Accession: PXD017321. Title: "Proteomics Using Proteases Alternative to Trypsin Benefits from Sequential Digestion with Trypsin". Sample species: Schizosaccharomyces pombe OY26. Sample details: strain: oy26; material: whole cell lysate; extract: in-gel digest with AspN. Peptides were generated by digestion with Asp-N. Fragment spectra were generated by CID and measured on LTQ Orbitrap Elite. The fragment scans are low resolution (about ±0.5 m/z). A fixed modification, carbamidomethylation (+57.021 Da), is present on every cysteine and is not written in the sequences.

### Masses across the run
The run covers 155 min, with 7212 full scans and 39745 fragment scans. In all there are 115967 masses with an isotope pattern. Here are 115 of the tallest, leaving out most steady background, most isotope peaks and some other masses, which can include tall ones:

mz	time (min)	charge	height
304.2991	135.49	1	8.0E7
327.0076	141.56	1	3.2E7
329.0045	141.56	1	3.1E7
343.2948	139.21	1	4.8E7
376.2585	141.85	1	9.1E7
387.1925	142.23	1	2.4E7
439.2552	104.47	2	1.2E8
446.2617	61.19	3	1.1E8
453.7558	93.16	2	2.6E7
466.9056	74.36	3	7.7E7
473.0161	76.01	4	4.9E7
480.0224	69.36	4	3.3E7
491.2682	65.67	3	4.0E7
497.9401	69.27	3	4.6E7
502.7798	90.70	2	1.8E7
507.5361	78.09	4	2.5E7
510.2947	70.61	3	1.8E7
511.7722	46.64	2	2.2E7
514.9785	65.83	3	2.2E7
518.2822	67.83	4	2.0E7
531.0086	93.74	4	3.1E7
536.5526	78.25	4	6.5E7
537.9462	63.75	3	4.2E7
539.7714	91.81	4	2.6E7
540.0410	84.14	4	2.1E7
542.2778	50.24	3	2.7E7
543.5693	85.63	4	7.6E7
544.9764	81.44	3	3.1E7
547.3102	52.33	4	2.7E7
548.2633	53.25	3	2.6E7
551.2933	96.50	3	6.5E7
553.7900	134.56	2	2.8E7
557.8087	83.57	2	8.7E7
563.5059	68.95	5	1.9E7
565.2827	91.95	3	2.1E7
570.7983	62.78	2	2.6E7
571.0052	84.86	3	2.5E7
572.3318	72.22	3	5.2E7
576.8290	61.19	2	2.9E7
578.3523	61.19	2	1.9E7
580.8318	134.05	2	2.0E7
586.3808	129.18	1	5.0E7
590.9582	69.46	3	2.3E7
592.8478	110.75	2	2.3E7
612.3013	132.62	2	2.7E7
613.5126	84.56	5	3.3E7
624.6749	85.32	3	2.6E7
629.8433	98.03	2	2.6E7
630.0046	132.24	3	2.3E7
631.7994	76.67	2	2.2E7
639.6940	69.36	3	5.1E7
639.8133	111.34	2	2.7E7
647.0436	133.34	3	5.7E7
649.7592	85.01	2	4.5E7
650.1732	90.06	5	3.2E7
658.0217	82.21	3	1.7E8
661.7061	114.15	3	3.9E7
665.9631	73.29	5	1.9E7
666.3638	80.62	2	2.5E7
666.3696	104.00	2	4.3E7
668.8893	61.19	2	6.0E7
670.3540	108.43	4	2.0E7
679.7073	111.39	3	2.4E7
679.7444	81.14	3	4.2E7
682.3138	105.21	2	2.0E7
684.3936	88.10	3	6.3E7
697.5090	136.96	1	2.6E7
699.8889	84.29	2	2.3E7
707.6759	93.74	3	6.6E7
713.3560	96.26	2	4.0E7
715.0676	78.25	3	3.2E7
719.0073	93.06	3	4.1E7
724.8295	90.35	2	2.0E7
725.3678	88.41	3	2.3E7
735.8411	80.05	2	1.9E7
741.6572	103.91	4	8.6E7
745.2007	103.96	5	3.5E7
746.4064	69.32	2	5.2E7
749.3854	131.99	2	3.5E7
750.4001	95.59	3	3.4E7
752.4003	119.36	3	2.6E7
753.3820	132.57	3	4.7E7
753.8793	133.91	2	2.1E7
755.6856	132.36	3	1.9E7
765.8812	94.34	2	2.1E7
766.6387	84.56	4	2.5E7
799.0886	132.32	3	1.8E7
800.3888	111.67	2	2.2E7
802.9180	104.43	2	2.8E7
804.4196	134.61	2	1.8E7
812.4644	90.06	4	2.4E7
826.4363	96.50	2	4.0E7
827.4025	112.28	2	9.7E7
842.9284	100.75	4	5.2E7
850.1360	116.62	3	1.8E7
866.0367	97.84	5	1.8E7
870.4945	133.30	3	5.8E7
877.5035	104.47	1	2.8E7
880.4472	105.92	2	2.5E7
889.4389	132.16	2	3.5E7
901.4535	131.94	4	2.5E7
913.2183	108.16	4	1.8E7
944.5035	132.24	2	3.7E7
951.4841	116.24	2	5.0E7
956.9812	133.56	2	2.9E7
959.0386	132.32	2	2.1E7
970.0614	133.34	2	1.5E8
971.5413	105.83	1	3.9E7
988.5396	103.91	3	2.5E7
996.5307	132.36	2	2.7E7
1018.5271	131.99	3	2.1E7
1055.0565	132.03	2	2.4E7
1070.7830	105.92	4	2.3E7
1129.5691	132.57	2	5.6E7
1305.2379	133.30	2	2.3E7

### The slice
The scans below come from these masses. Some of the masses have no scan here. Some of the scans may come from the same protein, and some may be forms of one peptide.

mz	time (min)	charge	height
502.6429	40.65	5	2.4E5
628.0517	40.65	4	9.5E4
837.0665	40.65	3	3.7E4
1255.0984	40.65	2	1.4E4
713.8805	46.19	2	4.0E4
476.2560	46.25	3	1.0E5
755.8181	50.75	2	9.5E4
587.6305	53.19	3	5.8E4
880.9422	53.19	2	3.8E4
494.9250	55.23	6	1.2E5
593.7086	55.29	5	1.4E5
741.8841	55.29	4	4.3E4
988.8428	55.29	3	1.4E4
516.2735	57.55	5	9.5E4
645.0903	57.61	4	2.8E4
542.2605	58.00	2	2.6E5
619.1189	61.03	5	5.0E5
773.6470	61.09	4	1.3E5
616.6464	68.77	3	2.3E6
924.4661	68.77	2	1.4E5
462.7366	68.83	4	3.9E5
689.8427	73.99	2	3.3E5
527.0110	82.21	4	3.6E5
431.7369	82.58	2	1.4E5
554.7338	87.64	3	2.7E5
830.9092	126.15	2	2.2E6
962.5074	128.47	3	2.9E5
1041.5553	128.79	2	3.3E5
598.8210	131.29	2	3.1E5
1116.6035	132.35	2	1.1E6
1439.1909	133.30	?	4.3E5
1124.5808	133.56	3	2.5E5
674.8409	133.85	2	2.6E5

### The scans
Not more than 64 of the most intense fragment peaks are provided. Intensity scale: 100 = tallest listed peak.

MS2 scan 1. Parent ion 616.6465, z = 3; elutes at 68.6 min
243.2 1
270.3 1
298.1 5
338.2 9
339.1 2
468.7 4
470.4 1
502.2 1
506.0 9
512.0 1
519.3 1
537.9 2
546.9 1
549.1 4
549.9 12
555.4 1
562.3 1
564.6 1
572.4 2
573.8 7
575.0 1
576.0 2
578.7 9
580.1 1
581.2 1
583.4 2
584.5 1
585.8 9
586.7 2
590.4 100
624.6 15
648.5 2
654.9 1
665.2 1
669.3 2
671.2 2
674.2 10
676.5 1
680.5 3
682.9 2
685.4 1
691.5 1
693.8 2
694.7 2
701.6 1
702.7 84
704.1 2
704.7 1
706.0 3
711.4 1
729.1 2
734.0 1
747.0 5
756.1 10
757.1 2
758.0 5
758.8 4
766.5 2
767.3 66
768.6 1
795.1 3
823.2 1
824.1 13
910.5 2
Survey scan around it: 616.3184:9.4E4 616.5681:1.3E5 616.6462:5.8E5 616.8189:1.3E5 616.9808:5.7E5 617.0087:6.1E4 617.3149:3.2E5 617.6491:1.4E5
Fragment assignments: 338.2 y2 +YR, 669.3 y5 +TTE, 573.8 y9^2, 624.6 y10^2 +T, 702.7 y12^2 +GV, 468.7 y12^3, 767.3 y13^2 +E, 578.7 y15^3 +SL, 590.4 b11^2, 756.1 b14^2 +TTE, 758.0 y13-H2O^2, 298.1 b3-H2O, 747.0 b14-H2O^2, 674.2 y11^2 or a7
Ranking:
1. DSLEGVTHALRTTEYR, 0.99

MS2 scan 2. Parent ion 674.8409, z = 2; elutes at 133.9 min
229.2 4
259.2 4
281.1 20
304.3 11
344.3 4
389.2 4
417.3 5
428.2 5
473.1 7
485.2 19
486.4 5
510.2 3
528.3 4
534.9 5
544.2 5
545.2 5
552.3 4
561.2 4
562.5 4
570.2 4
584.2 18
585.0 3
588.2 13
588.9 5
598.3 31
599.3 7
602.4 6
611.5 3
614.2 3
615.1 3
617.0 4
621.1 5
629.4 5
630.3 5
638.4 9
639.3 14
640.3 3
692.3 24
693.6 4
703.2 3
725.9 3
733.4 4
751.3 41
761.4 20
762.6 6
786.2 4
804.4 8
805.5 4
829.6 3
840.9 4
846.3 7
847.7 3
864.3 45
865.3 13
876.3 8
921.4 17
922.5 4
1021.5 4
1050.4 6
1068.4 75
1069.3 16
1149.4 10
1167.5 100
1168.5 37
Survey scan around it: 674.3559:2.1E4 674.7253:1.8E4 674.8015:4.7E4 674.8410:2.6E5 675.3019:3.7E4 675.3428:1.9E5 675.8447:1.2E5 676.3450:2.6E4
Fragment assignments: 692.3 y6, 1021.5 y9 +TDI, 544.2 b5, 804.4 b7 +IF, 528.3 y5-NH3, 639.3 b6-H2O, 640.3 b6-H2O+i
Ranking:
1. DLVTDIFGNQNL, 0.90

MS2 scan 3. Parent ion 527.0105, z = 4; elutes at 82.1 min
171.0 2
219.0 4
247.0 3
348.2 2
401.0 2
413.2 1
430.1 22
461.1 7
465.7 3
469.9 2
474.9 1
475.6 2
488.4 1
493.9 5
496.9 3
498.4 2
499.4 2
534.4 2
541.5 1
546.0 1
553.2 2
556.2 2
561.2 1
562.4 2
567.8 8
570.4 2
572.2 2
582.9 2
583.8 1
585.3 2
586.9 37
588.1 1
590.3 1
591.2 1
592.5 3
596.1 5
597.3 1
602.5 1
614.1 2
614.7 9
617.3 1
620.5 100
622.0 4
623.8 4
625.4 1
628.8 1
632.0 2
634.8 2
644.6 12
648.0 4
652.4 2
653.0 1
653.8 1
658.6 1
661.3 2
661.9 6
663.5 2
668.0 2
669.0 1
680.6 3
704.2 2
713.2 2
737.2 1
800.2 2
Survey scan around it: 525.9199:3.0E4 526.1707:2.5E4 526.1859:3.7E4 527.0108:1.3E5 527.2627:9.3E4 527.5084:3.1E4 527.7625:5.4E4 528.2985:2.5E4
Fragment assignments: no ion series assigned
Ranking: no reliable match

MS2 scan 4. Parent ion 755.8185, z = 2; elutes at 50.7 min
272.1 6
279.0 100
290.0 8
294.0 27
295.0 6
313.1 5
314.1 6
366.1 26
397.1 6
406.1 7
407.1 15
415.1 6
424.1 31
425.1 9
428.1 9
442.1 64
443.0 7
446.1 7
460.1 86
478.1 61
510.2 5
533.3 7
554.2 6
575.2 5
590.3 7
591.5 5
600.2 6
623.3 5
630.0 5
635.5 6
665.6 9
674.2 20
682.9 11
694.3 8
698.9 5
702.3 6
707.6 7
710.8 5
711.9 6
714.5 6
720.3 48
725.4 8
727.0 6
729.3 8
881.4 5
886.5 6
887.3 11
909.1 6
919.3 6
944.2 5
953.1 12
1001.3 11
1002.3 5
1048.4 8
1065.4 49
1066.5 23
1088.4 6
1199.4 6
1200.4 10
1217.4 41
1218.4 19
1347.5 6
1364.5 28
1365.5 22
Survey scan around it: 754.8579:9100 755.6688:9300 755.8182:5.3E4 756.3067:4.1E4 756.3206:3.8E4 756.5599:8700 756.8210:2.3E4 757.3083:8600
Fragment assignments: 294.0 y2 +FQ, 510.2 y4 +SE, 881.4 y7 +KEN, 1065.4 y9 +PS, 533.3 y9^2, 590.3 y10^2 +N, 446.1 b4, 630.0 b6 +PS, 887.3 b8 +KE, 1001.3 b9 +N, 1088.4 b10 +S, 1217.4 b11 +E, 1364.5 b12 +F, 682.9 b12^2, 406.1 y3-NH3, 1048.4 y9-NH3, 314.1 b3-H2O, 428.1 b4-H2O, 1199.4 b11-H2O, 1200.4 b11-NH3, 1347.5 b12-NH3, 1002.3 b9+i, 1066.5 y9+i, 1218.4 b11+i, 1365.5 b12+i
Ranking:
1. DDTNPSKENSEFQ, 0.99

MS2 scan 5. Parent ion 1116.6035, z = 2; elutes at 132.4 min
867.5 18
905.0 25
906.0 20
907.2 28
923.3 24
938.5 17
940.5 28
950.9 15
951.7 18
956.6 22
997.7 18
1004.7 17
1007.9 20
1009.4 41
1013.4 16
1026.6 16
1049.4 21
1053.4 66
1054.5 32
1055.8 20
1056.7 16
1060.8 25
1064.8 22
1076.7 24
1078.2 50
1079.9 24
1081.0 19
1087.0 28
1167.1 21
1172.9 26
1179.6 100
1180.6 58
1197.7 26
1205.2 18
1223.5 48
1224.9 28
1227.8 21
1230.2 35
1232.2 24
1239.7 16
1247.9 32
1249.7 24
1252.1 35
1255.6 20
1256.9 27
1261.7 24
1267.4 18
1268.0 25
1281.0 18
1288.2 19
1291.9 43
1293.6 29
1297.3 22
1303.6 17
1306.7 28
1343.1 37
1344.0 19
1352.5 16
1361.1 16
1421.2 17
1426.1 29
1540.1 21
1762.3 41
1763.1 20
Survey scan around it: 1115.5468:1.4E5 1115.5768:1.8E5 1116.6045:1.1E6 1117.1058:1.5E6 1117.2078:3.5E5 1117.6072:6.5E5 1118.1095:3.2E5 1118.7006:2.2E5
Fragment assignments: 1009.4 y9, 1179.6 y11 +GI, 940.5 b9, 1053.4 b10 +L, 1223.5 b12 +GI, 1054.5 b10+i, 1180.6 y11+i
Ranking:
1. DAILEDVALLGIKPDVVTYTS, 0.90

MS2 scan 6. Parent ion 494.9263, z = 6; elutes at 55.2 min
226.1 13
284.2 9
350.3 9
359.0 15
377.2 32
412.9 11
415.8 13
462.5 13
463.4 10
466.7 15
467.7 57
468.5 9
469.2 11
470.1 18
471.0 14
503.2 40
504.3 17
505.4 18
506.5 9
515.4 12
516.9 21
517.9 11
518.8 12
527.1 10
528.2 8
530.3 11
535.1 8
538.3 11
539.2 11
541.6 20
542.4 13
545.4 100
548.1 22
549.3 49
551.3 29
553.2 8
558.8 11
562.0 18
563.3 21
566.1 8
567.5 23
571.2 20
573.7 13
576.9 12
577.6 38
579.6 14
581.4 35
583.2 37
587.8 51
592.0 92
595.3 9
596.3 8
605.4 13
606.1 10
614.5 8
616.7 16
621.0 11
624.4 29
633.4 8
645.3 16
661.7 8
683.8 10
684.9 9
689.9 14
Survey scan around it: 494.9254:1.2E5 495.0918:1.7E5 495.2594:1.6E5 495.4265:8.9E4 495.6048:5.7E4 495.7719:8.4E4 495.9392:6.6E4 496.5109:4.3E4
Fragment assignments: 377.2 y3 +AMR, 505.4 y4 +K, 503.2 b5, 587.8 b11^2, 504.3 b5+i
Ranking:
1. DKGSDVGLKNCIRAKISYENPNKAMR, 0.90

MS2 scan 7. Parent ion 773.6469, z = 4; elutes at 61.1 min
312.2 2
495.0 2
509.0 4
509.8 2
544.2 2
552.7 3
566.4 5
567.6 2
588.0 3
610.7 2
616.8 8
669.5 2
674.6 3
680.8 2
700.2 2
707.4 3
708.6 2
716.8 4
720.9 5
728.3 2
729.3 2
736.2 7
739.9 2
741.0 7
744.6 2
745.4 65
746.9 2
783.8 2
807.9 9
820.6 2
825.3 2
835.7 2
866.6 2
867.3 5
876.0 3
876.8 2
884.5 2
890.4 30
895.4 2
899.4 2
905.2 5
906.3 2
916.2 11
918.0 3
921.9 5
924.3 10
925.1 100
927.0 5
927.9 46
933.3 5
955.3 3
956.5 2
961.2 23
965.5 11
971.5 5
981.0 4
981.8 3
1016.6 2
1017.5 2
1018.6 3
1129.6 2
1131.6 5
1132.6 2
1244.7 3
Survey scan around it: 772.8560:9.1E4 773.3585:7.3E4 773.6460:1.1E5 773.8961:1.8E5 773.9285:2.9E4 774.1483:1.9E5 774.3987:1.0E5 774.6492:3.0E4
Fragment assignments: 933.3 y7, 807.9 y13^2, 876.0 y14^2 +H, 924.3 y15^2 +P, 616.8 y15^3, 981.0 y16^2 +L, 312.2 b3 +DPV, 744.6 b6 +IYR, 1018.6 b8 +CN, 1131.6 b9 +L, 566.4 b9^2, 1244.7 b10 +L, 965.5 b16^2, 916.2 y15-NH3^2 or y7-NH3, 927.9 b15-H2O^2 or y22^3, 1132.6 b9+i
Ranking:
1. DPVIYRCNLLPHHRTGTKYRAYPTY, 0.99

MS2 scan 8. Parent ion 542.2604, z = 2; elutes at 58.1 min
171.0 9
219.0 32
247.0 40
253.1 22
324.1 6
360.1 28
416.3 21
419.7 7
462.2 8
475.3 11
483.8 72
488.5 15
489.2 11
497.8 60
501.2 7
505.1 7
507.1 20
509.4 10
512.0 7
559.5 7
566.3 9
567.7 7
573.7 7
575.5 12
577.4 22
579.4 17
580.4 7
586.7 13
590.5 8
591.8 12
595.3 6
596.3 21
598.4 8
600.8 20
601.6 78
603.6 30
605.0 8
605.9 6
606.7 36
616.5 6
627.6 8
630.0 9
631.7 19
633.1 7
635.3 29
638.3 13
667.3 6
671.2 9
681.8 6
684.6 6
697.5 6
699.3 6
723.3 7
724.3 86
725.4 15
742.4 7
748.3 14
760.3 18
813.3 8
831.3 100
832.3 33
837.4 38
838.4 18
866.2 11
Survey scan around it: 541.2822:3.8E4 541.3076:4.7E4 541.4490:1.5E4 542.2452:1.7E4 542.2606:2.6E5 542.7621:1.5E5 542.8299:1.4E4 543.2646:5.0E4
Fragment assignments: 253.1 y2 +YA, 324.1 y3 +A, 596.3 y6 +SGQ, 724.3 y7 +K, 837.4 y8 +I, 247.0 b2 +DM, 360.1 b3 +I, 760.3 b7, 831.3 b8 +A, 416.3 b8^2, 497.8 b9^2 +Y, 742.4 b7-H2O, 813.3 b8-H2O, 219.0 a2, 725.4 y7+i, 832.3 b8+i, 838.4 y8+i
Ranking:
1. DMIKSGQAYA, 0.99

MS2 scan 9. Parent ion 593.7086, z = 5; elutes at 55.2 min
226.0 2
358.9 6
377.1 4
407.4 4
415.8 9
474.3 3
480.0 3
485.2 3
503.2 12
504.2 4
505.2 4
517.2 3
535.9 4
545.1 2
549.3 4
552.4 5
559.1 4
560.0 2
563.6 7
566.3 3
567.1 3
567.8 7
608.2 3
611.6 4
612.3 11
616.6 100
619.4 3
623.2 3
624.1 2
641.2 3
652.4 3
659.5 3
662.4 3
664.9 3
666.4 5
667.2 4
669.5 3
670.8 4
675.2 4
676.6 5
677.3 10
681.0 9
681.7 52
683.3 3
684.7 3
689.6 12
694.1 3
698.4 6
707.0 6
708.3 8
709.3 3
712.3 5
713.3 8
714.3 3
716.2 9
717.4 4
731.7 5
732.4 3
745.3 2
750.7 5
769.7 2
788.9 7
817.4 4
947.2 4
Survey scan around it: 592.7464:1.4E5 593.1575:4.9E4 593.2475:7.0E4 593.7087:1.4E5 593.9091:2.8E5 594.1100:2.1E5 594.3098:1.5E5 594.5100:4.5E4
Same neutral mass as scan 6, in a different charge state and at about the same time. The peaks in common include that scan's b5, y3 and y4.
Fragment assignments: 377.1 y3 +AMR, 505.2 y4 +K, 619.4 y5 +N, 716.2 y6 +P, 415.8 y7^2 +N, 503.2 b5, 504.2 b5+i, 717.4 y6+i
Ranking:
1. DKGSDVGLKNCIRAKISYENPNKAMR, 0.90

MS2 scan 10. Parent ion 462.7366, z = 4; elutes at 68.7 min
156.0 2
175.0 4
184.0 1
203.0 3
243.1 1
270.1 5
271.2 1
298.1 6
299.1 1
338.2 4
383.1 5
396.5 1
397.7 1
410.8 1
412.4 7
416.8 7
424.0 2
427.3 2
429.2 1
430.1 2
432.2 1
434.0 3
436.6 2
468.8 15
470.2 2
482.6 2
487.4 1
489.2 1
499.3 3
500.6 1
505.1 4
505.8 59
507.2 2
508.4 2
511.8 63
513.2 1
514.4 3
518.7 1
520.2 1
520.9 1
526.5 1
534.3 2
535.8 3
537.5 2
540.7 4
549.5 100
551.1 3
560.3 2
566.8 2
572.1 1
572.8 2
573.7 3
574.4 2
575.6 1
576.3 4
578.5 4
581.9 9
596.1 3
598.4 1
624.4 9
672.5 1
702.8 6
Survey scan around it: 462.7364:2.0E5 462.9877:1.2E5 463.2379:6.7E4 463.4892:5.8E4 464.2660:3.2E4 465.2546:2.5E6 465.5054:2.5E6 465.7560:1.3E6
Same neutral mass as scan 1, at another charge and at about the same time. The peaks in common include scan 1's y2, y10^2 and y12^3.
Fragment assignments: 338.2 y2 +YR, 624.4 y10^2, 468.8 y12^3 +GV, 511.8 y13^3 +E, 549.5 y14^3 +L, 203.0 b2 +DS, 298.1 b3-H2O, 427.3 b4-H2O
Ranking:
1. DSLEGVTHALRTTEYR, 0.99

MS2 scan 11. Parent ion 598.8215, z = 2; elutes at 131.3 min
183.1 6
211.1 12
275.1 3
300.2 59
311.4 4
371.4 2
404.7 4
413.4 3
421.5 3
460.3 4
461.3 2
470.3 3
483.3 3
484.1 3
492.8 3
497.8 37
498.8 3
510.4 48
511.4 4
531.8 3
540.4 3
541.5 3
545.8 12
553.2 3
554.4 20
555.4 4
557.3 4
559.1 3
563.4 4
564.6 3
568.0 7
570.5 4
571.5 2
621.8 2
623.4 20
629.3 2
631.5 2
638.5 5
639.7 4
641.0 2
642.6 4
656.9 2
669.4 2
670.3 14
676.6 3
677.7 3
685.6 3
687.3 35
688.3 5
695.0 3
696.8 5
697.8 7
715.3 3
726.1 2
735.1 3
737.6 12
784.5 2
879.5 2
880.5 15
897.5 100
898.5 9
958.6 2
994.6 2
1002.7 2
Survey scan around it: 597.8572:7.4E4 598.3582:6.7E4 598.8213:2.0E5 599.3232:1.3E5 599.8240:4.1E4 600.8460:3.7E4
Fragment assignments: 413.4 y4, 510.4 y5 +P, 623.4 y6 +L, 737.6 y7 +N, 897.5 y8 +C, 460.3 b4, 687.3 b6 +NL, 784.5 b7 +P, 994.6 b9 +LP, 557.3 b5-NH3, 669.4 b6-H2O, 670.3 b6-NH3, 300.2 y3 or b3, 880.5 b8-NH3 or y8-NH3, 511.4 y5+i, 688.3 b6+i, 898.5 y8+i
Ranking:
1. DAICNLPLPLA, 0.99

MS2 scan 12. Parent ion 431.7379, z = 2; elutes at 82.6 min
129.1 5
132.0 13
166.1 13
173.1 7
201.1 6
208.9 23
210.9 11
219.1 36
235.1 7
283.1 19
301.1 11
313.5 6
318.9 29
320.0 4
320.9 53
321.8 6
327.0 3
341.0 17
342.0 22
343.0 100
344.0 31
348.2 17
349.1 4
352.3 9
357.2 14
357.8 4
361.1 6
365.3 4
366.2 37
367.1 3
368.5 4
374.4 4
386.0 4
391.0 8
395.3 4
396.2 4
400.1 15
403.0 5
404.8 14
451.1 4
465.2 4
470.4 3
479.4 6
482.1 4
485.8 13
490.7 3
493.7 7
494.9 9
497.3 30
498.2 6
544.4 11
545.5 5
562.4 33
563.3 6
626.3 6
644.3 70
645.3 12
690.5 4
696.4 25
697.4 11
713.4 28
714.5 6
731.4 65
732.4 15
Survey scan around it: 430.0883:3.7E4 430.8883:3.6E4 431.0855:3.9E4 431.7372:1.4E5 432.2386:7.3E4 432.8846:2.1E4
Fragment assignments: 132.0 y1 +L, 219.1 y2 +S, 366.2 y3 +F, 465.2 y4 +V, 562.4 y5 +P, 690.5 y6 +K, 173.1 b2 +DG, 301.1 b3 +K, 497.3 b5 +PV, 644.3 b6 +F, 731.4 b7 +S, 201.1 y2-H2O, 348.2 y3-H2O, 544.4 y5-H2O, 283.1 b3-H2O, 626.3 b6-H2O, 713.4 b7-H2O, 367.1 y3+i, 498.2 b5+i, 545.5 y5-H2O+i, 563.3 y5+i, 645.3 b6+i, 732.4 b7+i
Ranking:
1. DGKPVFSL, 0.99

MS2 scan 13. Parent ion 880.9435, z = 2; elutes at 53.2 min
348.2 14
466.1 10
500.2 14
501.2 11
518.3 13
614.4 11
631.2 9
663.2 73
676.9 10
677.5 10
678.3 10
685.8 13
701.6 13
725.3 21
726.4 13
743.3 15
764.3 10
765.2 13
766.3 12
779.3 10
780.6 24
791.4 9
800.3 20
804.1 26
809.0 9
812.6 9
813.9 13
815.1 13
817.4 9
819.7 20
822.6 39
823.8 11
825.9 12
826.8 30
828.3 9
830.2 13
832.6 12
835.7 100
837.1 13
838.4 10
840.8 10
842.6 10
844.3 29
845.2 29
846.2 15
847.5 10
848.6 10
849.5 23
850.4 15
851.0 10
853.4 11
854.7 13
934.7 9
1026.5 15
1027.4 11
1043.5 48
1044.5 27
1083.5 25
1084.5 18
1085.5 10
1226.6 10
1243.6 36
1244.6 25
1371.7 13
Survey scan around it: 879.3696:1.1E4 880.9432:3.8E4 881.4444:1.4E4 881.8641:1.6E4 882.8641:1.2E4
Fragment assignments: 518.3 y5, 631.2 y6 +I, 817.4 y8 +VS, 614.4 b5, 743.3 b6 +E, 830.2 b7 +S, 1043.5 b9 +NV, 1243.6 b11 +SI, 1371.7 b12 +Q, 500.2 y5-H2O, 725.3 b6-H2O, 1026.5 b9-NH3, 1226.6 b11-NH3, 800.3 y8-NH3 or b14^2, 1027.4 b9-NH3+i, 1044.5 b9+i, 1244.6 b11+i
Ranking:
1. DKQNKESNVSIQLNGS, 0.99

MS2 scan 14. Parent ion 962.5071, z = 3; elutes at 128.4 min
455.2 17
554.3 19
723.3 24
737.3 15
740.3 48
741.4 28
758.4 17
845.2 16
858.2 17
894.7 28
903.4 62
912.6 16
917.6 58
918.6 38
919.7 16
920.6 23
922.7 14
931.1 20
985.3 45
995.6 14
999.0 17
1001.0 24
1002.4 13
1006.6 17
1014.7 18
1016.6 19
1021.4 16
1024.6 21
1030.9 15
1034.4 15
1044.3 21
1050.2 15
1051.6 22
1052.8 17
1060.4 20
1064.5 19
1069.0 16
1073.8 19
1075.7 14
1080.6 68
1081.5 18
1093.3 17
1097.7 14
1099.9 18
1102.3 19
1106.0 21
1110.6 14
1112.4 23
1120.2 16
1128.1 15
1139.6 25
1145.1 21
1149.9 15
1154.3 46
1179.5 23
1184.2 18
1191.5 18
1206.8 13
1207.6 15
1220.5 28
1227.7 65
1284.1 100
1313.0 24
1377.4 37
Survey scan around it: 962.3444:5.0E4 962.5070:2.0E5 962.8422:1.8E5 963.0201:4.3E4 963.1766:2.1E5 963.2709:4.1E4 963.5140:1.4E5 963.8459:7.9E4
Fragment assignments: 917.6 y8, 1080.6 y9 +Y, 1179.5 y10 +V, 903.4 b17^2, 985.3 b18^2 +Y, 1154.3 b21^2 +PKL, 1227.7 b22^2 +F, 1284.1 b23^2 +I, 1313.0 b24^2 +G, 1377.4 b25^2 +E, 894.7 b17-H2O^2, 1097.7 b20^2 or b11-H2O, 918.6 y8+i, 1081.5 y9+i
Ranking:
1. DSPVFGSKLALQTFSQVYPKLFIGEN, 0.90

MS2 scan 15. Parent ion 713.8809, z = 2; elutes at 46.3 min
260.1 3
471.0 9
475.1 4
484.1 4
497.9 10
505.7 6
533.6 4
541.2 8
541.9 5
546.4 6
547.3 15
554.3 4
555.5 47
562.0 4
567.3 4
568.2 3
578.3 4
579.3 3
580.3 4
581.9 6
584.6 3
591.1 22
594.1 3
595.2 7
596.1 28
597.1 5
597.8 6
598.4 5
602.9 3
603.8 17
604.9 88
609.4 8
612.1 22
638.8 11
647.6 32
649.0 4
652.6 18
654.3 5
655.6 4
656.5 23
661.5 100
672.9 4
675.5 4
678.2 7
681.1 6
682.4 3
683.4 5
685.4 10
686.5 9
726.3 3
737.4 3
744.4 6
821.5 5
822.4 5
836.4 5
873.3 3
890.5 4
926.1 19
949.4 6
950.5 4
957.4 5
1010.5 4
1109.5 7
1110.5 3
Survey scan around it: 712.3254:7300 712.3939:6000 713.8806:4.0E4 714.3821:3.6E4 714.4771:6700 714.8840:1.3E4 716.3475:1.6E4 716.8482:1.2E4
Fragment assignments: 554.3 y5, 683.4 y6 +E, 656.5 y12^2, 260.1 b3 +DGS, 744.4 b7, 873.3 b8 +E, 1010.5 b9 +H, 1109.5 b10 +V, 555.5 b10^2, 604.9 b11^2 +V, 661.5 b12^2 +L, 647.6 y12-H2O^2, 484.1 b5-NH3, 726.3 b7-H2O, 1110.5 b10+i
Ranking:
1. DGSLKKDEHVVLS, 0.99

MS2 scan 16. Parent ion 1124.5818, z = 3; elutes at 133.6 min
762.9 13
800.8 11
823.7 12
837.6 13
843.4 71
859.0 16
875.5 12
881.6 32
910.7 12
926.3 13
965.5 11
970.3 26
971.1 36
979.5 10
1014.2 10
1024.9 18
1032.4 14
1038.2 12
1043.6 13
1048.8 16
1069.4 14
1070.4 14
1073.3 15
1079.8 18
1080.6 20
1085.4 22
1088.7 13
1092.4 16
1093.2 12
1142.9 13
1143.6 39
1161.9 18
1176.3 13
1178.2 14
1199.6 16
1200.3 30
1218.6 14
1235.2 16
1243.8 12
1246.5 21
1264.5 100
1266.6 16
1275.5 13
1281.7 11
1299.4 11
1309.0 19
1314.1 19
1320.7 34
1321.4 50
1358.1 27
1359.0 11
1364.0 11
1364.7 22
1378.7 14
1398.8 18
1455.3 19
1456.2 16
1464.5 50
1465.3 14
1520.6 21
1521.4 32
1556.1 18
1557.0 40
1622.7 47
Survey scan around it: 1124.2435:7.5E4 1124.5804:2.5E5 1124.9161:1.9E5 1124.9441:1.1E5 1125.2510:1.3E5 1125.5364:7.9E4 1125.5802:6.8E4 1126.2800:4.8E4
Fragment assignments: 1085.4 y21^2, 1264.5 b23^2, 843.4 b23^3, 1320.7 b24^2 +L, 1364.0 b25^2 +S, 1464.5 b27^2 +SL, 1199.6 b22^2 or y23^2
Ranking:
1. DRSLVESWVETASALAGNHNFLELSSLLAQL via the M+1 peak, 0.80

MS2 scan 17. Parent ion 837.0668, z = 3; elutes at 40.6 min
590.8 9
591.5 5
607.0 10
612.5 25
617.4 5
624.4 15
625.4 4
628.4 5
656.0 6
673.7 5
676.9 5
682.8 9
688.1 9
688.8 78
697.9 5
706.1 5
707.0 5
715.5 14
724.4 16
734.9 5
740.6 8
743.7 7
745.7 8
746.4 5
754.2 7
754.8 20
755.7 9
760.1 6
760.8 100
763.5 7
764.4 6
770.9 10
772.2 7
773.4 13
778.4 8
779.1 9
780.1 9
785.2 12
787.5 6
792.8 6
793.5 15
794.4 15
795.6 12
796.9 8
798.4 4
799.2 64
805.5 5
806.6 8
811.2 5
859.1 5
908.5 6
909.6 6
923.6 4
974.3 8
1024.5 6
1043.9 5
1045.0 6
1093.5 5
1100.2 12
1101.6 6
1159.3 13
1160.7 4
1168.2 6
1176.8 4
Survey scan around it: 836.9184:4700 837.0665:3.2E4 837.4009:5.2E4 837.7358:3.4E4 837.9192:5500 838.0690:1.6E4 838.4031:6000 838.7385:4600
Fragment assignments: 624.4 y5, 923.6 y8 +EGI, 1024.5 y9 +T, 590.8 y10^2 +R, 612.5 y15^3, 688.8 y17^3 +VE, 760.8 y19^3 +TD, 799.2 y20^3 +D, 625.4 y5+i
Ranking:
1. DDTDVETMRHERTEGIPSKHR, 0.90

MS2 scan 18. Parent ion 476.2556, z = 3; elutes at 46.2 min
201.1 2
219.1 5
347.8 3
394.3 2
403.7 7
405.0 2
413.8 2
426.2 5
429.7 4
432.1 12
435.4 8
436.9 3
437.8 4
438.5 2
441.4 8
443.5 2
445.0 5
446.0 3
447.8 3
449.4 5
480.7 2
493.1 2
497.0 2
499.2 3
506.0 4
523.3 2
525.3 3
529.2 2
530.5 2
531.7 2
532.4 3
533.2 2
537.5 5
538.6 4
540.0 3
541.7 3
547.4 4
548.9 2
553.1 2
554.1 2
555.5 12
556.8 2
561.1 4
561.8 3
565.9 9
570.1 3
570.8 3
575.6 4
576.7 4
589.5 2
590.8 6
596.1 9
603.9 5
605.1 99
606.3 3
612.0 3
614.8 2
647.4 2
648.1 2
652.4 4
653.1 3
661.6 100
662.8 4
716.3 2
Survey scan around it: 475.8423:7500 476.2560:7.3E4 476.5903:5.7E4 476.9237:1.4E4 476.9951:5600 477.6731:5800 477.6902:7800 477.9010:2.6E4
Same neutral mass as scan 15, at another charge and at about the same time. The peaks in common include scan 15's b10^2, b11^2 and b12^2.
Fragment assignments: 219.1 y2 +LS, 555.5 b10^2, 605.1 b11^2 +V, 661.6 b12^2 +L, 441.4 b12^3, 432.1 y12-H2O^3, 596.1 b11-H2O^2
Ranking:
1. DGSLKKDEHVVLS, 0.90

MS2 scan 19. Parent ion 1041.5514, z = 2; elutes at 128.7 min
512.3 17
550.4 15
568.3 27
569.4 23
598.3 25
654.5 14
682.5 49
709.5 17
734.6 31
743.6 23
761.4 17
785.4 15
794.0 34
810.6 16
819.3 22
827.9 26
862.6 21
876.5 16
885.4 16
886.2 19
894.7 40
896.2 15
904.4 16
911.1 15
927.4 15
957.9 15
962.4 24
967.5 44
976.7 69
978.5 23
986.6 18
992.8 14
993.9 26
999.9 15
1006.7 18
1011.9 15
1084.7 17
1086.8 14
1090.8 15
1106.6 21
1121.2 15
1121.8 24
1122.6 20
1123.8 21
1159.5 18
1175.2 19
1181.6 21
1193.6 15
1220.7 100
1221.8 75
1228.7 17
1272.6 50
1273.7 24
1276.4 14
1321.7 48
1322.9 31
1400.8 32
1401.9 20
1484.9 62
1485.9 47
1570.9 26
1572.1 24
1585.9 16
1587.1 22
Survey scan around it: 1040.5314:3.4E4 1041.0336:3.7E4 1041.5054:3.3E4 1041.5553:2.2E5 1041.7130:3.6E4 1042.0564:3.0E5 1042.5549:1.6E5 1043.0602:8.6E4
Fragment assignments: 598.3 y5, 761.4 y6 +Y, 862.6 y7 +T, 1272.6 y11, 1400.8 y12 +K, 1570.9 y14 +GI, 512.3 b5, 569.4 b6 +G, 682.5 b7 +I, 810.6 b8 +K, 1121.8 b11 +PDV, 1220.7 b12 +V, 1321.7 b13 +T, 1484.9 b14 +Y, 1585.9 b15 +T, 894.7 b17^2 +SD, 654.5 a7, 1122.6 b11+i, 1221.8 b12+i, 1273.7 y11+i, 1322.9 b13+i, 1401.9 y12+i, 1485.9 b14+i, 1572.1 y14+i
Ranking:
1. DVALLGIKPDVVTYTSDYL, 0.99

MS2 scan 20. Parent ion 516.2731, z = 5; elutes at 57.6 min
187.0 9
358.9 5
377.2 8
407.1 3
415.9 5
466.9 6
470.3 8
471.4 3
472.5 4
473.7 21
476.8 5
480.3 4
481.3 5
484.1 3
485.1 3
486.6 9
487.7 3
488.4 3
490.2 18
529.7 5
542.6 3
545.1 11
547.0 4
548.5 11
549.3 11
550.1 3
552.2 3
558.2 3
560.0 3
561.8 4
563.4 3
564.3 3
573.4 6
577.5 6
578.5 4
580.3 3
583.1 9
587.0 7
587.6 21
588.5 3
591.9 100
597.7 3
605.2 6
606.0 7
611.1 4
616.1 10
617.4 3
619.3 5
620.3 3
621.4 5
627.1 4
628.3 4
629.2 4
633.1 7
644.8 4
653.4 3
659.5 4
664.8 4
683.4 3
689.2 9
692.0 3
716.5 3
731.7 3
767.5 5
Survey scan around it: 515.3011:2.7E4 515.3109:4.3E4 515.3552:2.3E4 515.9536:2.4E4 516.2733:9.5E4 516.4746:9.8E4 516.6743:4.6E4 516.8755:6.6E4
Fragment assignments: 377.2 y3 +AMR, 716.5 y6 +PNK, 689.2 y17^3, 591.9 y15-H2O^3, 187.0 a2
Ranking:
1. DVGLKNCIRAKISYENPNKAMR, 0.99

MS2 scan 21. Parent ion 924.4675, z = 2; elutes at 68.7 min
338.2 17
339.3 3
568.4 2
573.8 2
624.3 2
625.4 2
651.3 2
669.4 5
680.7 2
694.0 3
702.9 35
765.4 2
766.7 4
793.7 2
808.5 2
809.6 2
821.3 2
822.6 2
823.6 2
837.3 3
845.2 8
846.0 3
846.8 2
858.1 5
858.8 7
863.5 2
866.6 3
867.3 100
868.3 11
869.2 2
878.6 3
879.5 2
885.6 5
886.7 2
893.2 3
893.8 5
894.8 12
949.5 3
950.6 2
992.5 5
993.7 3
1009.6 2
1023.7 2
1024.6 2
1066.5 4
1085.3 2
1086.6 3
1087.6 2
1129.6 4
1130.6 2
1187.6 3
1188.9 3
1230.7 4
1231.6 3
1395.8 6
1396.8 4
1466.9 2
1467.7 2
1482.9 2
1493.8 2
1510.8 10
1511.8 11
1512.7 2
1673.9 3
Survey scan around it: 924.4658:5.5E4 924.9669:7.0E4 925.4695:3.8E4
Same neutral mass as scan 1, at another charge and at about the same time. The peaks in common include scan 1's y2, y5 and y9^2.
Fragment assignments: 338.2 y2 +YR, 568.4 y4 +TE, 669.4 y5 +T, 573.8 y9^2, 823.6 y14^2, 867.3 y15^2 +S, 1510.8 b14, 1673.9 b15 +Y, 992.5 y8-NH3, 1129.6 y9-NH3, 1230.7 y10-NH3, 1493.8 b14-NH3, 1130.6 y9-NH3+i, 1231.6 y10-NH3+i, 1511.8 b14+i
Ranking:
1. DSLEGVTHALRTTEYR, 0.99

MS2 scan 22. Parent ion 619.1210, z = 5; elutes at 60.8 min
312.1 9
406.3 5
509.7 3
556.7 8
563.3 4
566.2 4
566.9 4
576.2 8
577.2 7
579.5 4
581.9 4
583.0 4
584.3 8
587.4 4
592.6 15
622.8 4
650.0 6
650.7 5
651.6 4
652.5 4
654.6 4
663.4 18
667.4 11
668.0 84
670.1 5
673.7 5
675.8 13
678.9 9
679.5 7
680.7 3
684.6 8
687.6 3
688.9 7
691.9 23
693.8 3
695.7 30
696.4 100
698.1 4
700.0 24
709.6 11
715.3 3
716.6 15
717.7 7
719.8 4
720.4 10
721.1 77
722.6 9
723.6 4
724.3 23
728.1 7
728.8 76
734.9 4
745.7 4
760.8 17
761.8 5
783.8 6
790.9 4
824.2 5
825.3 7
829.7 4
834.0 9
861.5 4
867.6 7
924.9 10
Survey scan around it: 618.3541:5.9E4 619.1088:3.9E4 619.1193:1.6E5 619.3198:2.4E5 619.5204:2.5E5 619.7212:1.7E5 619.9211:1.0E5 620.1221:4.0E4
Fragment assignments: 924.9 y15^2, 312.1 b3 +DPV, 720.4 b18^3
Ranking:
1. DPVIYRCNLLPHHRTGTKYRAYPTY, 0.90

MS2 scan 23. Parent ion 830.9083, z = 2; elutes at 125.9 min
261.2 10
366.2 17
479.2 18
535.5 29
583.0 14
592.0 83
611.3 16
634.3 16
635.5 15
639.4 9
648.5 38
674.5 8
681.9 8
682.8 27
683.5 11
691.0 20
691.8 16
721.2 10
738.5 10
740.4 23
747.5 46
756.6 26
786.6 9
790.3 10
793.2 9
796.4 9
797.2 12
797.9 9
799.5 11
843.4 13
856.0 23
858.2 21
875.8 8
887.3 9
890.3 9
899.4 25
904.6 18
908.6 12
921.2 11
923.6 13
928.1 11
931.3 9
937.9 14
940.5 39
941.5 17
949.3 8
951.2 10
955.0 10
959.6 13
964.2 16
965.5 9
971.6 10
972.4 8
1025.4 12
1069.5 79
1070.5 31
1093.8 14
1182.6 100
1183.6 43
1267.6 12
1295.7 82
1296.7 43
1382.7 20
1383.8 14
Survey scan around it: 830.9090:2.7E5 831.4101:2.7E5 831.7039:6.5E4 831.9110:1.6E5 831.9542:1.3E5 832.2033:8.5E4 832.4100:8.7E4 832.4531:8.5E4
Fragment assignments: 366.2 y3 +SEM, 479.2 y4 +L, 721.2 y6 +EI, 611.3 b5, 740.4 b6 +E, 940.5 b8 +SL, 1069.5 b9 +E, 1182.6 b10 +I, 592.0 b10^2, 1295.7 b11 +L, 648.5 b11^2, 1382.7 b12 +S, 941.5 b8+i, 1070.5 b9+i, 1183.6 b10+i, 1296.7 b11+i, 1383.8 b12+i
Ranking:
1. DRPIEESLEILSEM, 0.99

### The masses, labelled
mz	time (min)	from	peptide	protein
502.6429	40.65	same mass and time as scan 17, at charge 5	DDTDVETMRHERTEGIPSKHR	gus1
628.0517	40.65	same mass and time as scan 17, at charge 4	DDTDVETMRHERTEGIPSKHR	gus1
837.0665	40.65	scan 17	DDTDVETMRHERTEGIPSKHR	gus1
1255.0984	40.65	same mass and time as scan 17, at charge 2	DDTDVETMRHERTEGIPSKHR	gus1
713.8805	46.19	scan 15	DGSLKKDEHVVLS	nup189
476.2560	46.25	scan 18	DGSLKKDEHVVLS	nup189
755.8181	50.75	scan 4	DDTNPSKENSEFQ	gus1
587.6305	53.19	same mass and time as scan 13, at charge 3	DKQNKESNVSIQLNGS	gus1
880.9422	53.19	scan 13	DKQNKESNVSIQLNGS	gus1
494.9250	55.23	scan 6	DKGSDVGLKNCIRAKISYENPNKAMR	gus1
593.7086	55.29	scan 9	DKGSDVGLKNCIRAKISYENPNKAMR	gus1
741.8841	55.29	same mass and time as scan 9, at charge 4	DKGSDVGLKNCIRAKISYENPNKAMR	gus1
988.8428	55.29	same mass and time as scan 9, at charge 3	DKGSDVGLKNCIRAKISYENPNKAMR	gus1
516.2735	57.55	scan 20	DVGLKNCIRAKISYENPNKAMR	gus1
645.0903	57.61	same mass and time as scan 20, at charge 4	DVGLKNCIRAKISYENPNKAMR	gus1
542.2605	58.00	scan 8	DMIKSGQAYA	gus1
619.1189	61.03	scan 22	DPVIYRCNLLPHHRTGTKYRAYPTY	gus1
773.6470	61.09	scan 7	DPVIYRCNLLPHHRTGTKYRAYPTY	gus1
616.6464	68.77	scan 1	DSLEGVTHALRTTEYR	gus1
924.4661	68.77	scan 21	DSLEGVTHALRTTEYR	gus1
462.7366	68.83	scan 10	DSLEGVTHALRTTEYR	gus1
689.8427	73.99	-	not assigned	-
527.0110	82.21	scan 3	not assigned	-
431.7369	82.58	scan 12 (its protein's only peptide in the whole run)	DGKPVFSL	SPBC26H8.12 (rests on one peptide)
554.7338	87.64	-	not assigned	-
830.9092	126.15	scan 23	DRPIEESLEILSEM	gus1
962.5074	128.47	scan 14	DSPVFGSKLALQTFSQVYPKLFIGEN	gus1
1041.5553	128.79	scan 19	DVALLGIKPDVVTYTSDYL	gus1
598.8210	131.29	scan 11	DAICNLPLPLA	nup189
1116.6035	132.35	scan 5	DAILEDVALLGIKPDVVTYTS	gus1
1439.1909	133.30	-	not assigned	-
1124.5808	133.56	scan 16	DRSLVESWVETASALAGNHNFLELSSLLAQL via the M+1 peak (uncertain)	gus1, if the peptide is right
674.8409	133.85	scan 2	DLVTDIFGNQNL	nup189

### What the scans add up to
- Scans 1, 4, 5, 6, 7, 8, 9, 10, 13, 14, 17, 19, 20, 21, 22 and 23: 12 peptides of Probable glutamate--tRNA ligase, cytoplasmic (gus1, O13775). These scans cover residues 42-83, 246-282, 291-386 and 394-409 of its 716 residues. Scan 16 may belong here too.
- Scans 2, 11, 15 and 18: 3 peptides of Nucleoporin nup189 (nup189, Q9UTK4). These scans cover residues 810-822, 1192-1203 and 1784-1794 of its 1807 residues.